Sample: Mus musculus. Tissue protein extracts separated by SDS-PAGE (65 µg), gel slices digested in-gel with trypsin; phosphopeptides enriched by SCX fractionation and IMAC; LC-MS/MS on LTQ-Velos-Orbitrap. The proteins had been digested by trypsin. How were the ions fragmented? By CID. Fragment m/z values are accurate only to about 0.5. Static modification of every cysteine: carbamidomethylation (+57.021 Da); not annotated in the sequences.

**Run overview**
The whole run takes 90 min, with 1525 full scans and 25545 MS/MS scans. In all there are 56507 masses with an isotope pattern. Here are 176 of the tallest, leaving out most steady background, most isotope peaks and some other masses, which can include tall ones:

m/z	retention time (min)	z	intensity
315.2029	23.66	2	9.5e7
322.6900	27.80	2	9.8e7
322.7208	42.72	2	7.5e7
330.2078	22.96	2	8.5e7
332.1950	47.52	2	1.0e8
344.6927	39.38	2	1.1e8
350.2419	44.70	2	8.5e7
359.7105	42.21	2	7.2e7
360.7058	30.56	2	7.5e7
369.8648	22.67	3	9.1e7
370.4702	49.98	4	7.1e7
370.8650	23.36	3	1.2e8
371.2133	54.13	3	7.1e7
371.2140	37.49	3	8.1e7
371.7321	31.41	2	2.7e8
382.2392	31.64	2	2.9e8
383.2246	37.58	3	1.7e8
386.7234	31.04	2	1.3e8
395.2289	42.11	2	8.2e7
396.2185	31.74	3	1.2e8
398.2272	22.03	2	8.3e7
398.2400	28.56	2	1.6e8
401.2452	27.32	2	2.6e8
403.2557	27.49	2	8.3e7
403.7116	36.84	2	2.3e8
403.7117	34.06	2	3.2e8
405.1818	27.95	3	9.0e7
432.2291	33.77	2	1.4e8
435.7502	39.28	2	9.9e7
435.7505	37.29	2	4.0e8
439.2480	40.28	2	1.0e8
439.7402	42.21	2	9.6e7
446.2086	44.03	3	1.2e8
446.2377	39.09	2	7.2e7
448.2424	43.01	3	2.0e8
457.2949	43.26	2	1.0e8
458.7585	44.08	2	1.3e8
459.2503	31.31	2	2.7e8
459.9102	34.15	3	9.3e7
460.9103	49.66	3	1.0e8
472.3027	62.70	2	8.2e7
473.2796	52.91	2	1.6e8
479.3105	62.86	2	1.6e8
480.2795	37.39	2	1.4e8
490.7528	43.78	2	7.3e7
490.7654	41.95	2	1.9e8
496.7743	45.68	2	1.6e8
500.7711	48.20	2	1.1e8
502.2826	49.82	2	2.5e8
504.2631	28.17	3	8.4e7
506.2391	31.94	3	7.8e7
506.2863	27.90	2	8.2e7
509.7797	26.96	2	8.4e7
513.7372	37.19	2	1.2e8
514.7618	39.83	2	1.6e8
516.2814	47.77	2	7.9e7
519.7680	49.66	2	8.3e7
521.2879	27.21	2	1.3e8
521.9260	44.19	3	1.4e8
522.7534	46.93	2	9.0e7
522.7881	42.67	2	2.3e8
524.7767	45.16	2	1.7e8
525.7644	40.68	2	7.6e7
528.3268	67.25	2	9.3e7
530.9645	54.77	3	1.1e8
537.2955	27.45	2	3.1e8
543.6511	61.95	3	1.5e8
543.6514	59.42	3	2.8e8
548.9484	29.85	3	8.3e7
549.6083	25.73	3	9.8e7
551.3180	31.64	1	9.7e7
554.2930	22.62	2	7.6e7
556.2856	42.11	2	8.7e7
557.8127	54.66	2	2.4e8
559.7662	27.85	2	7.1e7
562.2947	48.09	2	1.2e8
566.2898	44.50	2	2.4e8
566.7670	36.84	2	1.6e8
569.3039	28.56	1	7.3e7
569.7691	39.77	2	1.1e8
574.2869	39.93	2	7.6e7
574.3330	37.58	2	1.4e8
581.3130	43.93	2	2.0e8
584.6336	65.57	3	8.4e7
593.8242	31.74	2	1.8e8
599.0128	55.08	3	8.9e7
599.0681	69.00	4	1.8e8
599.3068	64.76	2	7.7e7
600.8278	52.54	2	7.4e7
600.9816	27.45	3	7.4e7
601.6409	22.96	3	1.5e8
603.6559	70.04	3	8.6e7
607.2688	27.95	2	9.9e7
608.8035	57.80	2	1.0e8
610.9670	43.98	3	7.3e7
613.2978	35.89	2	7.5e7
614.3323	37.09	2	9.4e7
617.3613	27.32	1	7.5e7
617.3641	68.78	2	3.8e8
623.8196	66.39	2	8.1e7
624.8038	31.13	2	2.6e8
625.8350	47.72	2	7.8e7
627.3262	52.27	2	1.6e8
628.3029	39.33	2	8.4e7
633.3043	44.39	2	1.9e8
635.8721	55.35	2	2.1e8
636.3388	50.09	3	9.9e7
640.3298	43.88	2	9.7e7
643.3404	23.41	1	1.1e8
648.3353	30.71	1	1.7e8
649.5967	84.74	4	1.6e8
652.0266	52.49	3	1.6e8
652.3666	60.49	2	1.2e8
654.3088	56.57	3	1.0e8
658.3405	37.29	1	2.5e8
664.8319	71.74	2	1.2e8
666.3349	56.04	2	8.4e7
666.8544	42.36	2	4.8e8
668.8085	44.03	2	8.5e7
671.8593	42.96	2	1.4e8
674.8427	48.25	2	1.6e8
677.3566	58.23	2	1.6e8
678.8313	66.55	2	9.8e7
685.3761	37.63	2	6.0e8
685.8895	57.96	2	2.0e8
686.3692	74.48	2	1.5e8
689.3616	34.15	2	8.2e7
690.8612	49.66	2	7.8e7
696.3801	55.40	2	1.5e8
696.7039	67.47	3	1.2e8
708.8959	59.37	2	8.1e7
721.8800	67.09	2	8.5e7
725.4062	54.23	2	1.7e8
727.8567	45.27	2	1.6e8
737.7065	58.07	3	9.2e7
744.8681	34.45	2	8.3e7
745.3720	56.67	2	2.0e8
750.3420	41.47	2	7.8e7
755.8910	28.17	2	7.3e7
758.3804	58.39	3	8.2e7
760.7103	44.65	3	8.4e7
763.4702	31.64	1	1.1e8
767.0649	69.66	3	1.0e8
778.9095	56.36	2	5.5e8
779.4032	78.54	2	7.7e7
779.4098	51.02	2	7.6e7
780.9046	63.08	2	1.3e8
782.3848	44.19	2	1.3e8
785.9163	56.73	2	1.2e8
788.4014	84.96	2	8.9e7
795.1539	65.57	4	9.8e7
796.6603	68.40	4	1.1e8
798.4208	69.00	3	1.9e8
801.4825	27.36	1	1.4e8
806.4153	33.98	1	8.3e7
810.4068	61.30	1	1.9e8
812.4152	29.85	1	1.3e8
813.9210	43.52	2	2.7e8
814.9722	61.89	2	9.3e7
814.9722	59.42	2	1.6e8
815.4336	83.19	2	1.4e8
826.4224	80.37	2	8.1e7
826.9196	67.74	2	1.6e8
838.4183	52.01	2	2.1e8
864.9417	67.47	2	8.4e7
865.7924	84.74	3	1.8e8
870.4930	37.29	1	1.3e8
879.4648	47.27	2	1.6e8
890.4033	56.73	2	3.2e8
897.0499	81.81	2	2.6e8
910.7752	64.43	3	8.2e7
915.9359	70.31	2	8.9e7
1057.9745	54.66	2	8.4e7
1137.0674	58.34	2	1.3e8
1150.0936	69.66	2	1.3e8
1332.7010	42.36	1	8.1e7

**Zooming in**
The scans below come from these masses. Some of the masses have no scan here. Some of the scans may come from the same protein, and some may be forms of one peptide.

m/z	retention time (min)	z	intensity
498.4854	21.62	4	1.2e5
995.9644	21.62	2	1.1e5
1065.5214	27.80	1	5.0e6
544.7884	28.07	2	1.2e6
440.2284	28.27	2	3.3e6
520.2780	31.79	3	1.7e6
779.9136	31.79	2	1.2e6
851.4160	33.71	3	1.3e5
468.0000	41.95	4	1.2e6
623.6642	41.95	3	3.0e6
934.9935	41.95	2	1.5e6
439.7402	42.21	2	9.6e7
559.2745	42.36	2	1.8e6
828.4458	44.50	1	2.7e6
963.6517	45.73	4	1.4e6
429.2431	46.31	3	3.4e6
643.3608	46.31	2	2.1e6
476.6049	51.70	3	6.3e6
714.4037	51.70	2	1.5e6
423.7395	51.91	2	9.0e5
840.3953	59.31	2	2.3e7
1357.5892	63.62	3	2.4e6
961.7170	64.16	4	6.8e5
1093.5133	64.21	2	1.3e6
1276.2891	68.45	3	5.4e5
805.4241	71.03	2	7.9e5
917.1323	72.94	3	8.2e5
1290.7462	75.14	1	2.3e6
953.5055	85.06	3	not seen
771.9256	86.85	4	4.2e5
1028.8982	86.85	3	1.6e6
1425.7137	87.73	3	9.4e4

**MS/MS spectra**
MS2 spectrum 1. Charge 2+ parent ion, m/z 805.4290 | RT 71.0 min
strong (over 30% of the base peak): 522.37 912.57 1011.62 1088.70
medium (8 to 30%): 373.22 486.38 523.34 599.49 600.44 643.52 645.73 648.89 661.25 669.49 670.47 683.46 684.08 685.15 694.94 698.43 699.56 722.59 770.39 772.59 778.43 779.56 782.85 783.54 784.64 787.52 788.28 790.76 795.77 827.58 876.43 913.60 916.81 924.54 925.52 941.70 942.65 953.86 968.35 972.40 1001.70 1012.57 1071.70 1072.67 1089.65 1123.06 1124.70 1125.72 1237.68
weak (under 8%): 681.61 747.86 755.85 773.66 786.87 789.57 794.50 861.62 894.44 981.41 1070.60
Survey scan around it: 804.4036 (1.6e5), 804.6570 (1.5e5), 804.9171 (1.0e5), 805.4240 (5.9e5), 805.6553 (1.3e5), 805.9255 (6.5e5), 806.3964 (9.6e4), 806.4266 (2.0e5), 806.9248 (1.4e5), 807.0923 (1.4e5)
What each peak is:
  522.37 y4
  669.49 y5 +F
  783.54 y6 +N
  912.57 y7 +E
  1011.62 y8 +V
  1124.70 y9 +I
  1237.68 y10 +L
  683.46 y11^2 +Q
  373.22 b3 +LMQ
  486.38 b4 +L
  599.49 b5 +I
  827.58 b7 +VE
  941.70 b8 +N
  1088.70 b9 +F
  894.44 y7-H2O
  681.61 b6-NH3
  924.54 b8-NH3
  1070.60 b9-H2O
  1071.70 b9-NH3
  523.34 y4 isotope
  600.44 b5 isotope
  670.47 y5 isotope
  784.64 y6 isotope
  913.60 y7 isotope
  942.65 b8 isotope
  1012.57 y8 isotope
  1072.67 b9-NH3 isotope
  1089.65 b9 isotope
  1125.72 y9 isotope
Peptide: LMQLIVENFPSYR
ID confidence: good, 90%
Protein: Queuosine 5'-phosphate N-glycosylase/hydrolase (QNG1, G3X8U3)

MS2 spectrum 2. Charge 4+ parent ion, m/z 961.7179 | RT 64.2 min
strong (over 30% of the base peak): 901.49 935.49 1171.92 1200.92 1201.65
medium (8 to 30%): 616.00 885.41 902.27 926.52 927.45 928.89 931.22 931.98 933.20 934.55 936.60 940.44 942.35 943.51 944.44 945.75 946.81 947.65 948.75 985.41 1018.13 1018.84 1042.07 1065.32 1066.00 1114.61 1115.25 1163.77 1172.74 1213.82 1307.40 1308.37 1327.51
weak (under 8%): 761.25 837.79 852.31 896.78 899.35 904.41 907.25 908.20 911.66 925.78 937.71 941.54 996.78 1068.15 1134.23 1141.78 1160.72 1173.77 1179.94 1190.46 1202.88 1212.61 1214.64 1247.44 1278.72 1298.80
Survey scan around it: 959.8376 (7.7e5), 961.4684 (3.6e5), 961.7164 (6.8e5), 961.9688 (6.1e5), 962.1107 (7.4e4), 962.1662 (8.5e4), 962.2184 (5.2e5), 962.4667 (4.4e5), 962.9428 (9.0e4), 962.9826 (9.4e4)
What each peak is:
  616.00 y12^2
  1068.15 y19^2
  901.49 y24^3
  1018.13 y27^3 +VIH
  1171.92 y32^3
  1200.92 y33^3 +S
  1307.40 b23^2
  1212.61 y12-H2O
Peptide: NESGDM[Oxidation]AAVIHPNLQDQDWKPLHPGDPVFVSLDGK via the M+1 peak
ID confidence: tentative, 40%
Protein: Aspartoacylase (Aspa, Q8R3P0), if the peptide is right

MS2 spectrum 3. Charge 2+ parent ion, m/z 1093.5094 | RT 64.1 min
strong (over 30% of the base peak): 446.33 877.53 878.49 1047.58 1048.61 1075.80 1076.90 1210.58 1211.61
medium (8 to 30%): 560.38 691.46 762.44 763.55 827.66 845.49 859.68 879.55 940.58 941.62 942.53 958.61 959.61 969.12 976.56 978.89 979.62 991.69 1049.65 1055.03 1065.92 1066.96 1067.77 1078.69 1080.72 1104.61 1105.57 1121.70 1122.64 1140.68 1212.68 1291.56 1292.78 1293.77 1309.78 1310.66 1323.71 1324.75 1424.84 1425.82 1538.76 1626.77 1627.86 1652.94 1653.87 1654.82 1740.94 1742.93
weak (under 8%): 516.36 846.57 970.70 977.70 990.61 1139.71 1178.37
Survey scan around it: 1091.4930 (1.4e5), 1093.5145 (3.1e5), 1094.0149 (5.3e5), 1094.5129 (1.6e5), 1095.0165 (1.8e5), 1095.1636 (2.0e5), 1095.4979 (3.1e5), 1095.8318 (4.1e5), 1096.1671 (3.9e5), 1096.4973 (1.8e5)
What each peak is: -
Peptide: not identified

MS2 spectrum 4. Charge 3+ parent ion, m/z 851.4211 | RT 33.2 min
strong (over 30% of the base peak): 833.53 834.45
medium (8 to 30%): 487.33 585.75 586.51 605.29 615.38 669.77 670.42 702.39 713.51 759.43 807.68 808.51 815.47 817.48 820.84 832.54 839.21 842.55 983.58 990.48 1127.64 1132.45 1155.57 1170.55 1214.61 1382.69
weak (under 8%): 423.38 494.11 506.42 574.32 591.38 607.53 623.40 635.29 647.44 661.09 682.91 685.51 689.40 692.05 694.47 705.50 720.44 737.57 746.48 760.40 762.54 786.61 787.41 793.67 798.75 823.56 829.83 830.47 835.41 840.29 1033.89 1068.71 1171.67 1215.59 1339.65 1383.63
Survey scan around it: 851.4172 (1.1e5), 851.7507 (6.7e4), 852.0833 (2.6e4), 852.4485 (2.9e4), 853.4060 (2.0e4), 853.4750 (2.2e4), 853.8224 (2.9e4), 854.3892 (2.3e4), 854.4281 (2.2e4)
What each peak is:
  487.33 y4
  574.32 y5 +S
  702.39 y7 +GA
  759.43 y8 +G
  1170.55 y13
  585.75 y13^2
  669.77 y15^2 +PA
  713.51 y16^2 +S
  1127.64 b13
  1214.61 b14 +S
  1382.69 b16 +PA
  692.05 b16^2
  682.91 b16-H2O^2
  760.40 y8 isotope
  1171.67 y13 isotope
  1215.59 b14 isotope
  1383.63 b16 isotope
Peptide: [Acetyl]-ASGSAGKPTGEAASPAPGSAVGGASSQPR
ID confidence: good, 90%
Protein: Talin rod domain-containing protein 1 (Tlnrd1, Q9ERE8)

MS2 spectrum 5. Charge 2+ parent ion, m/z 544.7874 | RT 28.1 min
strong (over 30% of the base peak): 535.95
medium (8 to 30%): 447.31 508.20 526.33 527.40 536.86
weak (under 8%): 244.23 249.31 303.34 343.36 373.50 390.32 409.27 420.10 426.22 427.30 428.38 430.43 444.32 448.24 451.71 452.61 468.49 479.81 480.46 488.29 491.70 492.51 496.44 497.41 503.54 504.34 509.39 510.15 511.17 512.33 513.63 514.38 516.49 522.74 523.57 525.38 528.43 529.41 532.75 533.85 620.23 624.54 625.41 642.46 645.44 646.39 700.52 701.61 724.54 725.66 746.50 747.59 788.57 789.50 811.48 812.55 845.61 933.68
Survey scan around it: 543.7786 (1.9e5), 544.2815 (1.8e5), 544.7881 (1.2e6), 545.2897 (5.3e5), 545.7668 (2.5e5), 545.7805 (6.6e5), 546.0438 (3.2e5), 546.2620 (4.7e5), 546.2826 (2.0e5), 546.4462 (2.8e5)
What each peak is:
  390.32 y4
  447.31 y5 +G
  645.44 y7 +VV
  746.50 y8 +T
  845.61 y9 +V
  343.36 b3 +QDV
  642.46 b6 +TVV
  427.30 b4-NH3
  525.38 b5-H2O
  526.33 b5-NH3
  624.54 b6-H2O
  625.41 b6-NH3
  535.95 prec-H2O^2
  448.24 y5 isotope
  646.39 y7 isotope
  747.59 y8 isotope
Peptide: QDVTVVGSAGR
ID confidence: firm, 99%
Protein: Glucose-fructose oxidoreductase domain-containing protein 1 (Gfod1, Q3UHD2)

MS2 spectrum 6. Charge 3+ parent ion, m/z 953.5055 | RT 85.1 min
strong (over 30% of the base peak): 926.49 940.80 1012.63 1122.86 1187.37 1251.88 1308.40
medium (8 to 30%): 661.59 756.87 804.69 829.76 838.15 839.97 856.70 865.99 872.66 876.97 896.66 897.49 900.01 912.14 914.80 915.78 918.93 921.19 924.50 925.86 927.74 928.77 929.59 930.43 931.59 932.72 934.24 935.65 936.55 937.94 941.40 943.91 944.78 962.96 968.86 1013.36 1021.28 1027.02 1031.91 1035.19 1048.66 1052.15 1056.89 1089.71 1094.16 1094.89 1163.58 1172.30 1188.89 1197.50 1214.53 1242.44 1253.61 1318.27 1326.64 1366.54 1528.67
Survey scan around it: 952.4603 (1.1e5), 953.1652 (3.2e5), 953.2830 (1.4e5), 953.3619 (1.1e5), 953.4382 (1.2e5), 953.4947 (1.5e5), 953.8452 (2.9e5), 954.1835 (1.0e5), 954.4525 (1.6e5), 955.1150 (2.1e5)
What each peak is:
  1253.61 y12
  756.87 y14^2 +VC
  962.96 y18^2
  1012.63 y19^2 +V
  1094.16 y20^2 +Y
  1122.86 y21^2 +G
  1187.37 y22^2 +E
  1251.88 y23^2 +E
  1308.40 y24^2 +I
  1214.53 b11-NH3 or b22^2
Peptide: QLIEEGYVGELLVCEVQVHSGSLLGK via the M+2 peak
ID confidence: firm, 98%
Protein: Glucose-fructose oxidoreductase domain-containing protein 1 (Gfod1, Q3UHD2)

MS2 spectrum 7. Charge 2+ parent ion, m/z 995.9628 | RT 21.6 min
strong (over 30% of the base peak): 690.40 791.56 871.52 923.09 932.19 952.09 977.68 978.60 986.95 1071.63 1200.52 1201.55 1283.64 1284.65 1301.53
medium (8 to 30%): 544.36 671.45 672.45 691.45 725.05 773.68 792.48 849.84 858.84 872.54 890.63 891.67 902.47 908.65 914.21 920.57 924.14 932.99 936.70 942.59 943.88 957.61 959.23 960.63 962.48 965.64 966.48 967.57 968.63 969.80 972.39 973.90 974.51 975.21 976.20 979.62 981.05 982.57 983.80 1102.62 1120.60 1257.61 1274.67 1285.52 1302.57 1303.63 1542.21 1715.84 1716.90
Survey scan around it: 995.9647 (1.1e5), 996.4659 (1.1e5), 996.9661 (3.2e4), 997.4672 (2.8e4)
What each peak is:
  690.40 y6
  791.56 y7 +T
  920.57 y8 +E
  1120.60 y10 +EA
  932.19 y16^2
  671.45 b5
  871.52 b7 +AE
  1071.63 b9 +EA
  1200.52 b10 +E
  1301.53 b11 +T
  1715.84 b15
  672.45 y6-H2O
  902.47 y8-H2O
  974.51 y9-NH3
  1102.62 y10-H2O
  982.57 b8-H2O
  1283.64 b11-H2O
  923.09 b16^2 or y16-H2O^2
  986.95 prec-H2O^2
  691.45 y6 isotope
  792.48 y7 isotope
  872.54 b7 isotope
  1201.55 b10 isotope
  1284.65 b11-H2O isotope
  1302.57 b11 isotope
  1716.90 b15 isotope
Peptide: KREQEAEEAETPSTEEK
ID confidence: firm, 99%
Protein: m7GpppX diphosphatase (Dcps, Q9DAR7)

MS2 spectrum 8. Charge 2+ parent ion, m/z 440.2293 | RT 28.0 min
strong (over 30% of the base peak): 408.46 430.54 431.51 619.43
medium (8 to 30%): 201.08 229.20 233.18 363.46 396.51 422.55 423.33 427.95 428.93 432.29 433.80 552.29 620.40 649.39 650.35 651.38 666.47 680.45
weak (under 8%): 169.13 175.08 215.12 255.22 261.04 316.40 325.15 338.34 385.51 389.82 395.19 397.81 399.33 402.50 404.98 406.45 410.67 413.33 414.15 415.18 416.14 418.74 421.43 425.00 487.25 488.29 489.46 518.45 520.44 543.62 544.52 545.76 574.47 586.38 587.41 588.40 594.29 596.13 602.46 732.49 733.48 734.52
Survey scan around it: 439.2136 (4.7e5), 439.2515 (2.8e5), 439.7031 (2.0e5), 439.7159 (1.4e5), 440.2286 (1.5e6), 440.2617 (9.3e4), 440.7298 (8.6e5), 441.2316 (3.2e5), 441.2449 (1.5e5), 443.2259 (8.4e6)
What each peak is:
  619.43 b6
  413.33 b4-H2O
  602.46 b6-NH3
  316.40 a3
  431.51 prec-H2O^2
  620.40 b6 isotope
Peptide: KTNSSTNK
ID confidence: good, 85%
Protein: von Willebrand factor A domain-containing protein 5A (Vwa5a, Q99KC8)

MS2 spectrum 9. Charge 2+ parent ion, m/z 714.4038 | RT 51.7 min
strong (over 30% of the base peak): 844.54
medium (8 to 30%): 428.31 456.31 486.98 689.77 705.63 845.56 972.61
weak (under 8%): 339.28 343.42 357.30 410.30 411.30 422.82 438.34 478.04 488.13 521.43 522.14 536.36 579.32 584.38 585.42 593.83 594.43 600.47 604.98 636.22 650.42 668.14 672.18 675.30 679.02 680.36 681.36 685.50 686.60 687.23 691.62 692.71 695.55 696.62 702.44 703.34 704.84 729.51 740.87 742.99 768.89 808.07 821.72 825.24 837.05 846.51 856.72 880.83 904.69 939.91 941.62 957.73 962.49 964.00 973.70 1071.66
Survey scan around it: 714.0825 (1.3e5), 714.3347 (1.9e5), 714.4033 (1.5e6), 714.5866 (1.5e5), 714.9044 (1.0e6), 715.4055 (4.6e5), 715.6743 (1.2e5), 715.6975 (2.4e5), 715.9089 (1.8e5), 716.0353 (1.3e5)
What each peak is:
  600.47 y5
  844.54 y7 +PF
  972.61 y8 +K
  486.98 y8^2
  1071.66 y9 +V
  536.36 y9^2
  650.42 y11^2 +LD
  679.02 y12^2 +G
  357.30 b4
  456.31 b5 +V
  584.38 b6 +K
  941.62 b9 +PFI
  438.34 b5-H2O
  428.31 a5
  705.63 prec-H2O^2
  585.42 b6 isotope
  845.56 y7 isotope
  973.70 y8 isotope
Peptide: AGLDVKPFITNPR
ID confidence: firm, 99%
Protein: Aspartoacylase (Aspa, Q8R3P0)

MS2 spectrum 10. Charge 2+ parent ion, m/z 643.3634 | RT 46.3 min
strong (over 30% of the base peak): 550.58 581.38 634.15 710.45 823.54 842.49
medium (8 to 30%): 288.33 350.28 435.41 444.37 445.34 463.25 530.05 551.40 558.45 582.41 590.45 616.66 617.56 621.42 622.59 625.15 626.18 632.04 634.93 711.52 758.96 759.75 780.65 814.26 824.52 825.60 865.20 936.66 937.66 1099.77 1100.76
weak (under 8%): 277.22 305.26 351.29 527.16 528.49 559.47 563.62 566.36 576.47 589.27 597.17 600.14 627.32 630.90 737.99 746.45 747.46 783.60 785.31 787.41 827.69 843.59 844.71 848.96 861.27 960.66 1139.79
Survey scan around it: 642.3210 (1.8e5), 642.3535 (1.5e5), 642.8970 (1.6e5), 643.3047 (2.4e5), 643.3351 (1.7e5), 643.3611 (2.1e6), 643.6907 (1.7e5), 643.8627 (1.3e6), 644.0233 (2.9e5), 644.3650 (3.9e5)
What each peak is:
  444.37 y4
  581.38 y5 +H
  710.45 y6 +E
  823.54 y7 +I
  936.66 y8 +L
  1099.77 y9 +Y
  550.58 y9^2
  600.14 y10^2 +V
  350.28 b3 +SVY
  463.25 b4 +L
  576.47 b5 +I
  842.49 b7 +EH
  1139.79 b10 +PSL
  558.45 b5-H2O
  435.41 a4
  634.15 prec-H2O^2
  351.29 b3 isotope
  582.41 y5 isotope
  711.52 y6 isotope
  843.59 b7 isotope
  937.66 y8 isotope
  1100.76 y9 isotope
Peptide: SVYLIEHPSLK
ID confidence: firm, 99%
Protein: Aspartoacylase (Aspa, Q8R3P0)

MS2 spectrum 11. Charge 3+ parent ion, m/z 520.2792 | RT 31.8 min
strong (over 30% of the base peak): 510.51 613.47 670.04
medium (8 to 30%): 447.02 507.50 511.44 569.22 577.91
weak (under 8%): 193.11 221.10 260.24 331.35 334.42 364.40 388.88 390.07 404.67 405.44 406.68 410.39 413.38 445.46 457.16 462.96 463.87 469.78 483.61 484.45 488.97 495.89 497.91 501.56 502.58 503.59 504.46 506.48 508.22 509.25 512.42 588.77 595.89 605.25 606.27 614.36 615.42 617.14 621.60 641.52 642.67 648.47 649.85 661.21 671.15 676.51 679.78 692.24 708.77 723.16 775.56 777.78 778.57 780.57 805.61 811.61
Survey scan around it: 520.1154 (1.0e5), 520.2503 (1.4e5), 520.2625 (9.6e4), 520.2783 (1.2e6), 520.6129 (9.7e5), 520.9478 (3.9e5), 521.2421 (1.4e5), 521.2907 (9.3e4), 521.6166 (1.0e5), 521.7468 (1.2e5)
What each peak is:
  388.88 y7^2
  577.91 y10^2 +QHL
  613.47 y11^2 +A
  670.04 y12^2 +I
  447.02 y12^3
  221.10 b2 +GY
  193.11 a2
Peptide: GYIAQHLDKETVGK
ID confidence: good, 95%
Protein: Arginine-hydroxylase NDUFAF5, mitochondrial (Ndufaf5, A2APY7)

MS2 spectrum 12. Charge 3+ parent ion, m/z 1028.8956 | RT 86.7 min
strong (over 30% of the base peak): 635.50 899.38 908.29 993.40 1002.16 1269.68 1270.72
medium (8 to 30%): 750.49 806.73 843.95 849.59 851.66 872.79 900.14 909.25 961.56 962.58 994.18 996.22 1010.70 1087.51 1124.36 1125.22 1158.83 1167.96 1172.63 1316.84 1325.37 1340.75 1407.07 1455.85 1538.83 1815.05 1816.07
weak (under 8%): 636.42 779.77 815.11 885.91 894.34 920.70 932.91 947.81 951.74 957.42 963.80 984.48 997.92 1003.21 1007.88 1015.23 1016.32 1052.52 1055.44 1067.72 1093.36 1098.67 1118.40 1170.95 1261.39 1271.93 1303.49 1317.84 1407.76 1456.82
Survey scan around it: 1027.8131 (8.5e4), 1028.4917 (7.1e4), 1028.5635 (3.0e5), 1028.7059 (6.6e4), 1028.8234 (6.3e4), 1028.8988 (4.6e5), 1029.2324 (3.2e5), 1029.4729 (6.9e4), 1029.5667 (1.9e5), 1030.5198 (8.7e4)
What each peak is:
  750.49 y6
  849.59 y7 +V
  962.58 y8 +I
  1172.63 y10 +PI
  1269.68 y11 +P
  1340.75 y12 +A
  1455.85 y13 +D
  635.50 b6
  961.56 b9 +QTP
  1316.84 b12 +IEI
  779.77 b14^2 +LQ
  815.11 b15^2 +A
  872.79 b16^2 +D
  1815.05 b17 +A
  908.29 b17^2
  1118.40 b21^2
  1167.96 b22^2 +V
  1325.37 b25^2 +GEE
  996.22 b19-H2O^2
  1158.83 b22-H2O^2
  1407.07 y25^2 or b26^2
  636.42 b6 isotope
  1270.72 y11 isotope
  1317.84 b12 isotope
  1456.82 y13 isotope
  1816.07 b17 isotope
Peptide: ALSHILQTPIEILQADAPPIIVGEEYPR via the M+1 peak
ID confidence: tentative, 50%
Next best: ALSHILQTPIEILQ[Deamidated]ADAPPIIVGEEYPR (speculative, 15%); ALSHILQ[Deamidated]TPIEILQADAPPIIVGEEYPR (speculative, 5%)
Protein: Deubiquitinase OTUD6B (Otud6b, Q8K2H2), if the peptide is right

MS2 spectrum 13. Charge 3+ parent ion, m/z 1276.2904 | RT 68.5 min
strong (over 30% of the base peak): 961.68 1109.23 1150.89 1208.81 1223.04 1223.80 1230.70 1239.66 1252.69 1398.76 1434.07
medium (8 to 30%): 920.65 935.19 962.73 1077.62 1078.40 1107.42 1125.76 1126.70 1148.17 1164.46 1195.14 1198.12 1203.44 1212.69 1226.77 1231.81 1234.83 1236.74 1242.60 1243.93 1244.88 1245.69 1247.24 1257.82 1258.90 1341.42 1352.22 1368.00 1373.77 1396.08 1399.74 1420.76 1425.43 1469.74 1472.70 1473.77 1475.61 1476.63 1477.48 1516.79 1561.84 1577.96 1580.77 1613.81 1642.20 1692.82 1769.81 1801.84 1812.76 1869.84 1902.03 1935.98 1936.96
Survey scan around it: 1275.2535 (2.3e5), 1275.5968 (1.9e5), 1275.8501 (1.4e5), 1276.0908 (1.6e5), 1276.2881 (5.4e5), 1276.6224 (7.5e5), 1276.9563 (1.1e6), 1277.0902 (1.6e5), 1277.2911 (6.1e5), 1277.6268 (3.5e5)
What each peak is:
  961.68 y9
  1561.84 y28^2
  1109.23 y30^3 +MA
  1692.82 b16
  1935.98 b18 +QD
  1434.07 b26^2
  1812.76 b33^2
  1208.81 b33^3
  1212.69 y12-H2O
  1230.70 y12 or b22^2
  1368.00 y13 or b25-NH3^2
  1577.96 y15 or b15
  962.73 y9 isotope
Peptide: NESGDMAAVIHPNLQDQDWKPLHPGDPVFVSLDGK
ID confidence: good, 90%
Protein: Aspartoacylase (Aspa, Q8R3P0)

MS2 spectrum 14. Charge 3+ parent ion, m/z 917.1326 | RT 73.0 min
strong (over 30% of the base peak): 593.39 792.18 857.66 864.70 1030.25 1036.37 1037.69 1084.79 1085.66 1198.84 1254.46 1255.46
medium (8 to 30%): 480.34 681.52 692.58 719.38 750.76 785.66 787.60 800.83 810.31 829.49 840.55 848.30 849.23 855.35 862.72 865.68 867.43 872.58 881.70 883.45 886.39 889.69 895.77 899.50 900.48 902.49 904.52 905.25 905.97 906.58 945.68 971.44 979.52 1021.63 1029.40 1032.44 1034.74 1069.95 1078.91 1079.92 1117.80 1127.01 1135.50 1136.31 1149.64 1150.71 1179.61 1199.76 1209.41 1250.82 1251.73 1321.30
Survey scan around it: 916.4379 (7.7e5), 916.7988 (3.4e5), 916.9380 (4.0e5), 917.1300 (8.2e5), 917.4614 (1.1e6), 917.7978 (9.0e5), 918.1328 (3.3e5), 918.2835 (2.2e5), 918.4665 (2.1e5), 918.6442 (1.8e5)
What each peak is:
  480.34 y4
  593.39 y5 +L
  692.58 y6 +V
  864.70 y8 +GD
  1036.37 y10 +DG
  1149.64 y11 +L
  905.25 y17^2
  1084.79 y20^2 +VEM
  1254.46 y23^2 +LNI
  681.52 b6
  750.76 b13^2
  857.66 b15^2 +TL
  1029.40 b19^2
  1135.50 b21^2 +VL
  1209.41 b22^2 +F
  792.18 b14-H2O^2
  1250.82 y12 or b23-H2O^2
  865.68 y8 isotope
  1150.71 y11 isotope
Peptide: LQLNIVEMKDEN[Deamidated]ATLDGGDVLFTGR
ID confidence: fair, 80%
Protein: N(G),N(G)-dimethylarginine dimethylaminohydrolase 1 (Ddah1, Q9CWS0), if the peptide is right

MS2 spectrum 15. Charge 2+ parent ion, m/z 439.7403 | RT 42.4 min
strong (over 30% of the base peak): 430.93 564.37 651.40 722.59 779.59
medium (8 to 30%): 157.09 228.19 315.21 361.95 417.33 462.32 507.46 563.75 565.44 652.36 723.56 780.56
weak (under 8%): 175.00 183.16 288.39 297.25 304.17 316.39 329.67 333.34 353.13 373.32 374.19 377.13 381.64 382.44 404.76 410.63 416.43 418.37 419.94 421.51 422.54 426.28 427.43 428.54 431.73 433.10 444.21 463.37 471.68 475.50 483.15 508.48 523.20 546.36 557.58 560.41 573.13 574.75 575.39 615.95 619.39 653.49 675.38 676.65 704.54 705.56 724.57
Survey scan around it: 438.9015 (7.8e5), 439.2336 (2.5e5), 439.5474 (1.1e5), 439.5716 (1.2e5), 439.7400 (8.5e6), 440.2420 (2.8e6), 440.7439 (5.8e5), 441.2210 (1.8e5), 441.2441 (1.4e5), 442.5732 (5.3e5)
What each peak is:
  288.39 y2 +LR
  417.33 y3 +E
  564.37 y4 +F
  651.40 y5 +S
  228.19 b2 +K[Acetyl]G
  315.21 b3 +S
  462.32 b4 +F
  704.54 b6 +EL
  157.09 y1-H2O
  546.36 y4-H2O
  297.25 b3-H2O
  444.21 b4-H2O
  430.93 prec-H2O^2
  418.37 y3 isotope
  463.37 b4 isotope
  565.44 y4 isotope
  652.36 y5 isotope
Peptide: K[Acetyl]GSFELR
ID confidence: tentative, 50%
Next best: [Acetyl]-KGSFELR (tentative, 45%)
Protein: Isoform 2 of Ras-like protein family member 11B (Rasl11b, Q922H7-2)

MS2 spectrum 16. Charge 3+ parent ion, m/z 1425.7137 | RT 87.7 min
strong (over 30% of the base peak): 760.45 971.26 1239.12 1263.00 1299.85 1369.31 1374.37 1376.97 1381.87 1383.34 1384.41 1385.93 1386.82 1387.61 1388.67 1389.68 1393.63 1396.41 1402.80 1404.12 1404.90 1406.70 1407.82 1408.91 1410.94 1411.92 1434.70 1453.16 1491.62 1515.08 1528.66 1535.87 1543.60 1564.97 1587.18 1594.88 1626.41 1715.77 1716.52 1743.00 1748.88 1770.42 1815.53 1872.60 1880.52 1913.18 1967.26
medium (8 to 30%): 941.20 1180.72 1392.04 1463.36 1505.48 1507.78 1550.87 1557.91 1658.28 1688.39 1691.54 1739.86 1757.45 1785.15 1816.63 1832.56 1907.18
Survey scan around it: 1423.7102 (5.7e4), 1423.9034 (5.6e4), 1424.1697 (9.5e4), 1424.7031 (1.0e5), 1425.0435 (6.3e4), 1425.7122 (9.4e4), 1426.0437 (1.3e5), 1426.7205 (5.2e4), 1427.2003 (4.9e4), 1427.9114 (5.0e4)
What each peak is:
  760.45 y8
  1410.94 y14
  971.26 y19^2
  1263.00 y24^2
  1434.70 y27^2 +NNN[Deamidated]
  1491.62 y28^2 +D
  1658.28 y30^2 +WF
  1715.77 y31^2 +D
  1872.60 y34^2 +ISL
  1406.70 b13
  1757.45 b32^2
  1407.82 b13 isotope
  1411.92 y14 isotope
Peptide: TADGGQISLDWFDNNN[Deamidated]SAYYVDASTRPTILLLPGLTGTSK via the M+2 peak
ID confidence: speculative, 35%
Next best: TADGGQISLDWFDN[Deamidated]NNSAYYVDASTRPTILLLPGLTGTSK via the M+2 peak (speculative, 25%); TADGGQISLDWFDNN[Deamidated]NSAYYVDASTRPTILLLPGLTGTSK via the M+2 peak (speculative, 20%); TADGGQISLDWFDNNNSAYYVDASTRPTILLLPGLTGTSK via the M+3 peak (speculative, 10%)
Protein: Phospholipase ABHD3 (Abhd3, Q91ZH7)

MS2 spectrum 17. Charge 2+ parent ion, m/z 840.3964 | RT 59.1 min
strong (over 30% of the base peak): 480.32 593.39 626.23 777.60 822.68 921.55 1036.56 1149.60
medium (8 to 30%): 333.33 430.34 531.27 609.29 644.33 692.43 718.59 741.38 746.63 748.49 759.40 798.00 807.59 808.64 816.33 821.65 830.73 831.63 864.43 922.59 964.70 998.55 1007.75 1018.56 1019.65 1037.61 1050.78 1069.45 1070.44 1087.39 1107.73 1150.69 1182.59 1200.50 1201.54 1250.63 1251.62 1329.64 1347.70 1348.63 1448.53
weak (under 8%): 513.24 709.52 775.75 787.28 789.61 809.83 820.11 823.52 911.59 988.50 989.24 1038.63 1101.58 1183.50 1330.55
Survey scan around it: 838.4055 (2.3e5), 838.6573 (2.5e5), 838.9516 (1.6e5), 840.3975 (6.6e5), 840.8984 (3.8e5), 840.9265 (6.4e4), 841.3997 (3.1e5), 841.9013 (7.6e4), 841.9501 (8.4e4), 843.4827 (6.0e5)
What each peak is:
  333.33 y3 +TGR
  480.32 y4 +F
  593.39 y5 +L
  692.43 y6 +V
  807.59 y7 +D
  864.43 y8 +G
  921.55 y9 +G
  1036.56 y10 +D
  1149.60 y11 +L
  1250.63 y12 +T
  718.59 y14^2 +NA
  430.34 b4
  531.27 b5 +T
  644.33 b6 +L
  759.40 b7 +D
  816.33 b8 +G
  988.50 b10 +GD
  1087.39 b11 +V
  1200.50 b12 +L
  1347.70 b13 +F
  789.61 y7-H2O
  1018.56 y10-H2O
  709.52 y14-H2O^2
  513.24 b5-H2O
  741.38 b7-H2O
  1069.45 b11-H2O
  1182.59 b12-H2O
  1329.64 b13-H2O
  626.23 b6-H2O or y12^2
  922.59 y9 isotope
  1037.61 y10 isotope
  1150.69 y11 isotope
  1201.54 b12 isotope
  1251.62 y12 isotope
  1348.63 b13 isotope
Peptide: DENATLDGGDVLFTGR
ID confidence: firm, 99%
Protein: N(G),N(G)-dimethylarginine dimethylaminohydrolase 1 (Ddah1, Q9CWS0)

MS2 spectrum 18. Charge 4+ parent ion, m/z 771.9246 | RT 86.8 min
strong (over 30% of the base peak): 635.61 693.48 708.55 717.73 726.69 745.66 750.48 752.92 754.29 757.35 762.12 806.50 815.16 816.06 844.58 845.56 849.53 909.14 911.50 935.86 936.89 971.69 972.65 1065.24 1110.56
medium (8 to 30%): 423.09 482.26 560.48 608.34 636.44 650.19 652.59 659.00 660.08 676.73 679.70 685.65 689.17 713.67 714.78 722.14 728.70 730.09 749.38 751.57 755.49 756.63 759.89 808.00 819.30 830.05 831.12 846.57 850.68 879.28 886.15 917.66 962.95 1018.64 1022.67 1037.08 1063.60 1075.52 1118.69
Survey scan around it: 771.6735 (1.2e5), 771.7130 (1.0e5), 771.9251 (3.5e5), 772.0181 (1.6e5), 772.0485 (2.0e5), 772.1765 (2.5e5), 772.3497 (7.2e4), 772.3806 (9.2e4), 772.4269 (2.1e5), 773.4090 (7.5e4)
What each peak is:
  693.48 y5
  750.48 y6 +G
  849.53 y7 +V
  1075.52 y9 +II
  728.70 y13^2
  1110.56 y20^2
  659.00 b12^2
  815.16 b15^2 +LQA
  635.61 b6 or y11^2
  751.57 y6 isotope
Peptide: ALSHILQTPIEILQADAPPIIVGEEYPR via the M+1 peak
ID confidence: tentative, 40%
Protein: Deubiquitinase OTUD6B (Otud6b, Q8K2H2), if the peptide is right

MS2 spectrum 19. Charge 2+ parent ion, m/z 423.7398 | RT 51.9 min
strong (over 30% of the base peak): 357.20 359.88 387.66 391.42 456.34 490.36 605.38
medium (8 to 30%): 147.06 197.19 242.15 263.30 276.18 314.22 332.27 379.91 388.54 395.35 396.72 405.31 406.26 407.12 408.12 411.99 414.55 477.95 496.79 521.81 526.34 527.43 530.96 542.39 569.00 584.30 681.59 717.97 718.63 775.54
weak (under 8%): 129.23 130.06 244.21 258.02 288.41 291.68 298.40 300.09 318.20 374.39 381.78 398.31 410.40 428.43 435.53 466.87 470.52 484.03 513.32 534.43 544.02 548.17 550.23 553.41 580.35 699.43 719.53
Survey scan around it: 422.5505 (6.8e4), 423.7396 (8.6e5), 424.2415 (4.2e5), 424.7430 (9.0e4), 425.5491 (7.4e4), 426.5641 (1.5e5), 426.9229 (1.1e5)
Against scan 9, this peptide measures about 581.33 Da lighter. Shared peaks include that scan's b4, b5 and b6. Moved by the same mass, divided by the ion's charge: that scan's y7 to 263.30 (y2 here), y8 to 391.42 (y3 here), y9 to 490.36 (y4 here), y11^2 to 359.88 (y6^2 here).
What each peak is:
  263.30 y2 +PF
  391.42 y3 +K
  490.36 y4 +V
  605.38 y5 +D
  718.63 y6 +L
  359.88 y6^2
  775.54 y7 +G
  129.23 b2 +AG
  242.15 b3 +L
  357.20 b4 +D
  456.34 b5 +V
  584.30 b6 +K
  681.59 b7 +P
  374.39 y3-NH3
  428.43 a5
  719.53 y6 isotope
Peptide: AGLDVKPF
ID confidence: firm, 99%
Protein: Aspartoacylase (Aspa, Q8R3P0)

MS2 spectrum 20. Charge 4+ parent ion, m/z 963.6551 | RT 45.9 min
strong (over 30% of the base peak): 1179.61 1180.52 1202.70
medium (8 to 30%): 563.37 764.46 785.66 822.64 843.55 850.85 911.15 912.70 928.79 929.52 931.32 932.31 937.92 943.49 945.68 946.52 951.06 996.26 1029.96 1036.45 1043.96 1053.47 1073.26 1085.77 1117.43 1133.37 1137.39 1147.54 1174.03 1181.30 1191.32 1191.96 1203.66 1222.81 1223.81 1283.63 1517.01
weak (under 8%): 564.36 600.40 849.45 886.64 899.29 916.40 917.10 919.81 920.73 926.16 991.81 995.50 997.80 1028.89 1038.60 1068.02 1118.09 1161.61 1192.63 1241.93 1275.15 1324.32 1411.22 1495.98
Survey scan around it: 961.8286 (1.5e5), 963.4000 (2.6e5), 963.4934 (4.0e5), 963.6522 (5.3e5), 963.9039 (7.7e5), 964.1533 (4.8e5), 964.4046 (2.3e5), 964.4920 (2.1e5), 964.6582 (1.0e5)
What each peak is:
  600.40 y5
  822.64 y14^2
  937.92 y16^2 +DD
  1202.70 y20^2
  1324.32 y22^2 +KD
  916.40 y23^3 +V
  1495.98 y25^2 +ED
  1117.43 y28^3 +DED
  1179.61 y30^3 +GE
  1283.63 b21^2
Peptide: WEGEDEDEDVKDNWDDDDDENKEEAEVKPEVK via the M+1 peak
ID confidence: tentative, 60%
Next best: WEGEDEDEDVKDNWDDDDDEN[Deamidated]KEEAEVKPEVK (speculative, 20%)
Protein: Eukaryotic translation initiation factor 3 subunit J-A (Eif3j1, Q3UGC7) (or a close relative), if the peptide is right

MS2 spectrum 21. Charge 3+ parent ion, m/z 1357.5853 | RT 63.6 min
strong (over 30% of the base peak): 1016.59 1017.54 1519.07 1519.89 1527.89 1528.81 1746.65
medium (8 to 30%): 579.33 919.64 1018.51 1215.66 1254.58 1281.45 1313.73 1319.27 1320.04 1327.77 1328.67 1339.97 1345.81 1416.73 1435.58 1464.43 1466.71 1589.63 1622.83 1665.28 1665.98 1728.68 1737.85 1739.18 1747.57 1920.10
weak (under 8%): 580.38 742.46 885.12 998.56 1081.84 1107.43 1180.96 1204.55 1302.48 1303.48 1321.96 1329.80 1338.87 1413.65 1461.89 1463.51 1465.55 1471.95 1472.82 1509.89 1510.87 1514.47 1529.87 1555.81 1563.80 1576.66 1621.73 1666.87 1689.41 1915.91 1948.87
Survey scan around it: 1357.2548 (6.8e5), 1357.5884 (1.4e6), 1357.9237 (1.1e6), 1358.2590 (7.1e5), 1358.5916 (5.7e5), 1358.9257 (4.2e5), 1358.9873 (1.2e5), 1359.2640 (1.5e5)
What each peak is:
  579.33 y5
  919.64 y8 +PQD
  1016.59 y9 +P
  1416.73 y13
  1563.80 y14 +F
  1665.28 y30^2
  1204.55 y33^3 +HGS
  1281.45 y36^3 +SGS
  742.46 b8
  1215.66 b13
  1328.67 b14 +L
  1621.73 b17 +HGV
  885.12 b18^2 +F
  1915.91 b19 +F
  1254.58 b24^2
  1435.58 b27^2 +FNT
  1464.43 b28^2 +G
  1527.89 b29^2 +Q
  1576.66 b30^2 +P
  1689.41 b32^2 +PQ
  1746.65 b33^2 +D
  1948.87 b37^2
  998.56 y9-H2O
  1519.07 b29-H2O^2
  1319.27 b25-H2O^2 or y37^3
  1728.68 y32-H2O^2 or y32-NH3^2
  1017.54 y9 isotope
  1329.80 b14 isotope
Peptide: DNSGSHGSPTSGMLHGVFFSCN[Deamidated]TEFNTGQPPQDSPYGR
ID confidence: good, 85%
Protein: Phytanoyl-CoA hydroxylase-interacting protein (Phyhip, Q8K0S0)

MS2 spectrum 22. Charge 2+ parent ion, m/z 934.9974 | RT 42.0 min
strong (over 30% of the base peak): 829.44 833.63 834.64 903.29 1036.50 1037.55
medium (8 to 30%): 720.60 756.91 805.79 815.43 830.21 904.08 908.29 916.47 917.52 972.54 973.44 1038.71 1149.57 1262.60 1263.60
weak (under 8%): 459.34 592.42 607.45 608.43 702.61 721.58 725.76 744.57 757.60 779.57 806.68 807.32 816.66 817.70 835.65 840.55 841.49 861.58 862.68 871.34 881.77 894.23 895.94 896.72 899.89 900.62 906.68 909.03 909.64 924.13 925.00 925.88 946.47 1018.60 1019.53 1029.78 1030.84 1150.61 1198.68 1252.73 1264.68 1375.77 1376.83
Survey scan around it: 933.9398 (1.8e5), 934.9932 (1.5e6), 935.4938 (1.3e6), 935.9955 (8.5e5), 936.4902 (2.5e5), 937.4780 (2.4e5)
What each peak is:
  840.55 y7
  1036.50 y9 +PV
  1149.57 y10 +I
  1262.60 y11 +L
  1375.77 y12 +L
  756.91 y13^2 +H
  607.45 b5
  720.60 b6 +L
  833.63 b7 +I
  1029.78 b9 +PV
  1018.60 y9-H2O
  1019.53 y9-NH3
  815.43 b7-H2O
  721.58 b6 isotope
  834.64 b7 isotope
  1037.55 y9 isotope
  1150.61 y10 isotope
  1263.60 y11 isotope
  1376.83 y12 isotope
Peptide: LKDHLLIPVSNSEM[Oxidation]EK
ID confidence: good, 90%
Protein: N(G),N(G)-dimethylarginine dimethylaminohydrolase 1 (Ddah1, Q9CWS0)

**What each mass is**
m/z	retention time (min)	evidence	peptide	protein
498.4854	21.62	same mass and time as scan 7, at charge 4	KREQEAEEAETPSTEEK	Dcps
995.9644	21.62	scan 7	KREQEAEEAETPSTEEK	Dcps
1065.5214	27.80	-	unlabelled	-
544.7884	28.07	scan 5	QDVTVVGSAGR	Gfod1
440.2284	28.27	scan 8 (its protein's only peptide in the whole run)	KTNSSTNK	Vwa5a (rests on one peptide)
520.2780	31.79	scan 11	GYIAQHLDKETVGK	Ndufaf5
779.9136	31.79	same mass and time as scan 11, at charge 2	GYIAQHLDKETVGK	Ndufaf5
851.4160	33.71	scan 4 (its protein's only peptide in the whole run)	[Acetyl]-ASGSAGKPTGEAASPAPGSAVGGASSQPR	Tlnrd1 (rests on one peptide)
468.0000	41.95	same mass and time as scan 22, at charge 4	LKDHLLIPVSNSEM[Oxidation]EK	Ddah1
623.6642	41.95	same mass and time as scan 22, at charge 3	LKDHLLIPVSNSEM[Oxidation]EK	Ddah1
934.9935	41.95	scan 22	LKDHLLIPVSNSEM[Oxidation]EK	Ddah1
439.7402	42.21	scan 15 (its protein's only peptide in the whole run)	K[Acetyl]GSFELR (site uncertain)	Rasl11b (rests on one peptide)
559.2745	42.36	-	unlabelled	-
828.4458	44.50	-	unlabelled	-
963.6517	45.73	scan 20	WEGEDEDEDVKDNWDDDDDENKEEAEVKPEVK via the M+1 peak (uncertain)	Eif3j1 (or a close relative), if the peptide is right
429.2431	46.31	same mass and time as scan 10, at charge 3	SVYLIEHPSLK	Aspa
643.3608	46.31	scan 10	SVYLIEHPSLK	Aspa
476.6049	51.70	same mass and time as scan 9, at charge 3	AGLDVKPFITNPR	Aspa
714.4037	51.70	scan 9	AGLDVKPFITNPR	Aspa
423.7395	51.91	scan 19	AGLDVKPF	Aspa
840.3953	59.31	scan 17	DENATLDGGDVLFTGR	Ddah1
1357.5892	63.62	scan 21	DNSGSHGSPTSGMLHGVFFSCN[Deamidated]TEFNTGQPPQDSPYGR	Phyhip
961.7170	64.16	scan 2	NESGDM[Oxidation]AAVIHPNLQDQDWKPLHPGDPVFVSLDGK via the M+1 peak (only a guess)	Aspa, if the peptide is right
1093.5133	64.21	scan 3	unlabelled	-
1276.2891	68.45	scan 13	NESGDMAAVIHPNLQDQDWKPLHPGDPVFVSLDGK	Aspa
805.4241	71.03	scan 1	LMQLIVENFPSYR	QNG1
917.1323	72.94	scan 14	LQLNIVEMKDEN[Deamidated]ATLDGGDVLFTGR (uncertain)	Ddah1, if the peptide is right
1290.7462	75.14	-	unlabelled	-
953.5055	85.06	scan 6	QLIEEGYVGELLVCEVQVHSGSLLGK via the M+2 peak	Gfod1
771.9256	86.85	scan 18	ALSHILQTPIEILQADAPPIIVGEEYPR via the M+1 peak (only a guess)	Otud6b, if the peptide is right
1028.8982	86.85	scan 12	ALSHILQTPIEILQADAPPIIVGEEYPR via the M+1 peak (uncertain)	Otud6b, if the peptide is right
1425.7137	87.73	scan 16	TADGGQISLDWFDNNN[Deamidated]SAYYVDASTRPTILLLPGLTGTSK via the M+2 peak (uncertain)	Abhd3

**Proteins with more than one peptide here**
- Scans 5 and 6: 2 peptides of Glucose-fructose oxidoreductase domain-containing protein 1 (Gfod1, Q3UHD2). These scans cover residues 133-158 and 247-257 of its 390 residues.
- Scans 9, 10, 13 and 19: 4 peptides of Aspartoacylase (Aspa, Q8R3P0). These scans cover residues 43-55, 152-162 and 233-267 of its 312 residues. Scan 2 may belong here too.
- Scans 17 and 22: 2 peptides of N(G),N(G)-dimethylarginine dimethylaminohydrolase 1 (Ddah1, Q9CWS0). These scans cover residues 121-136 and 252-267 of its 285 residues. Scan 14 may belong here too.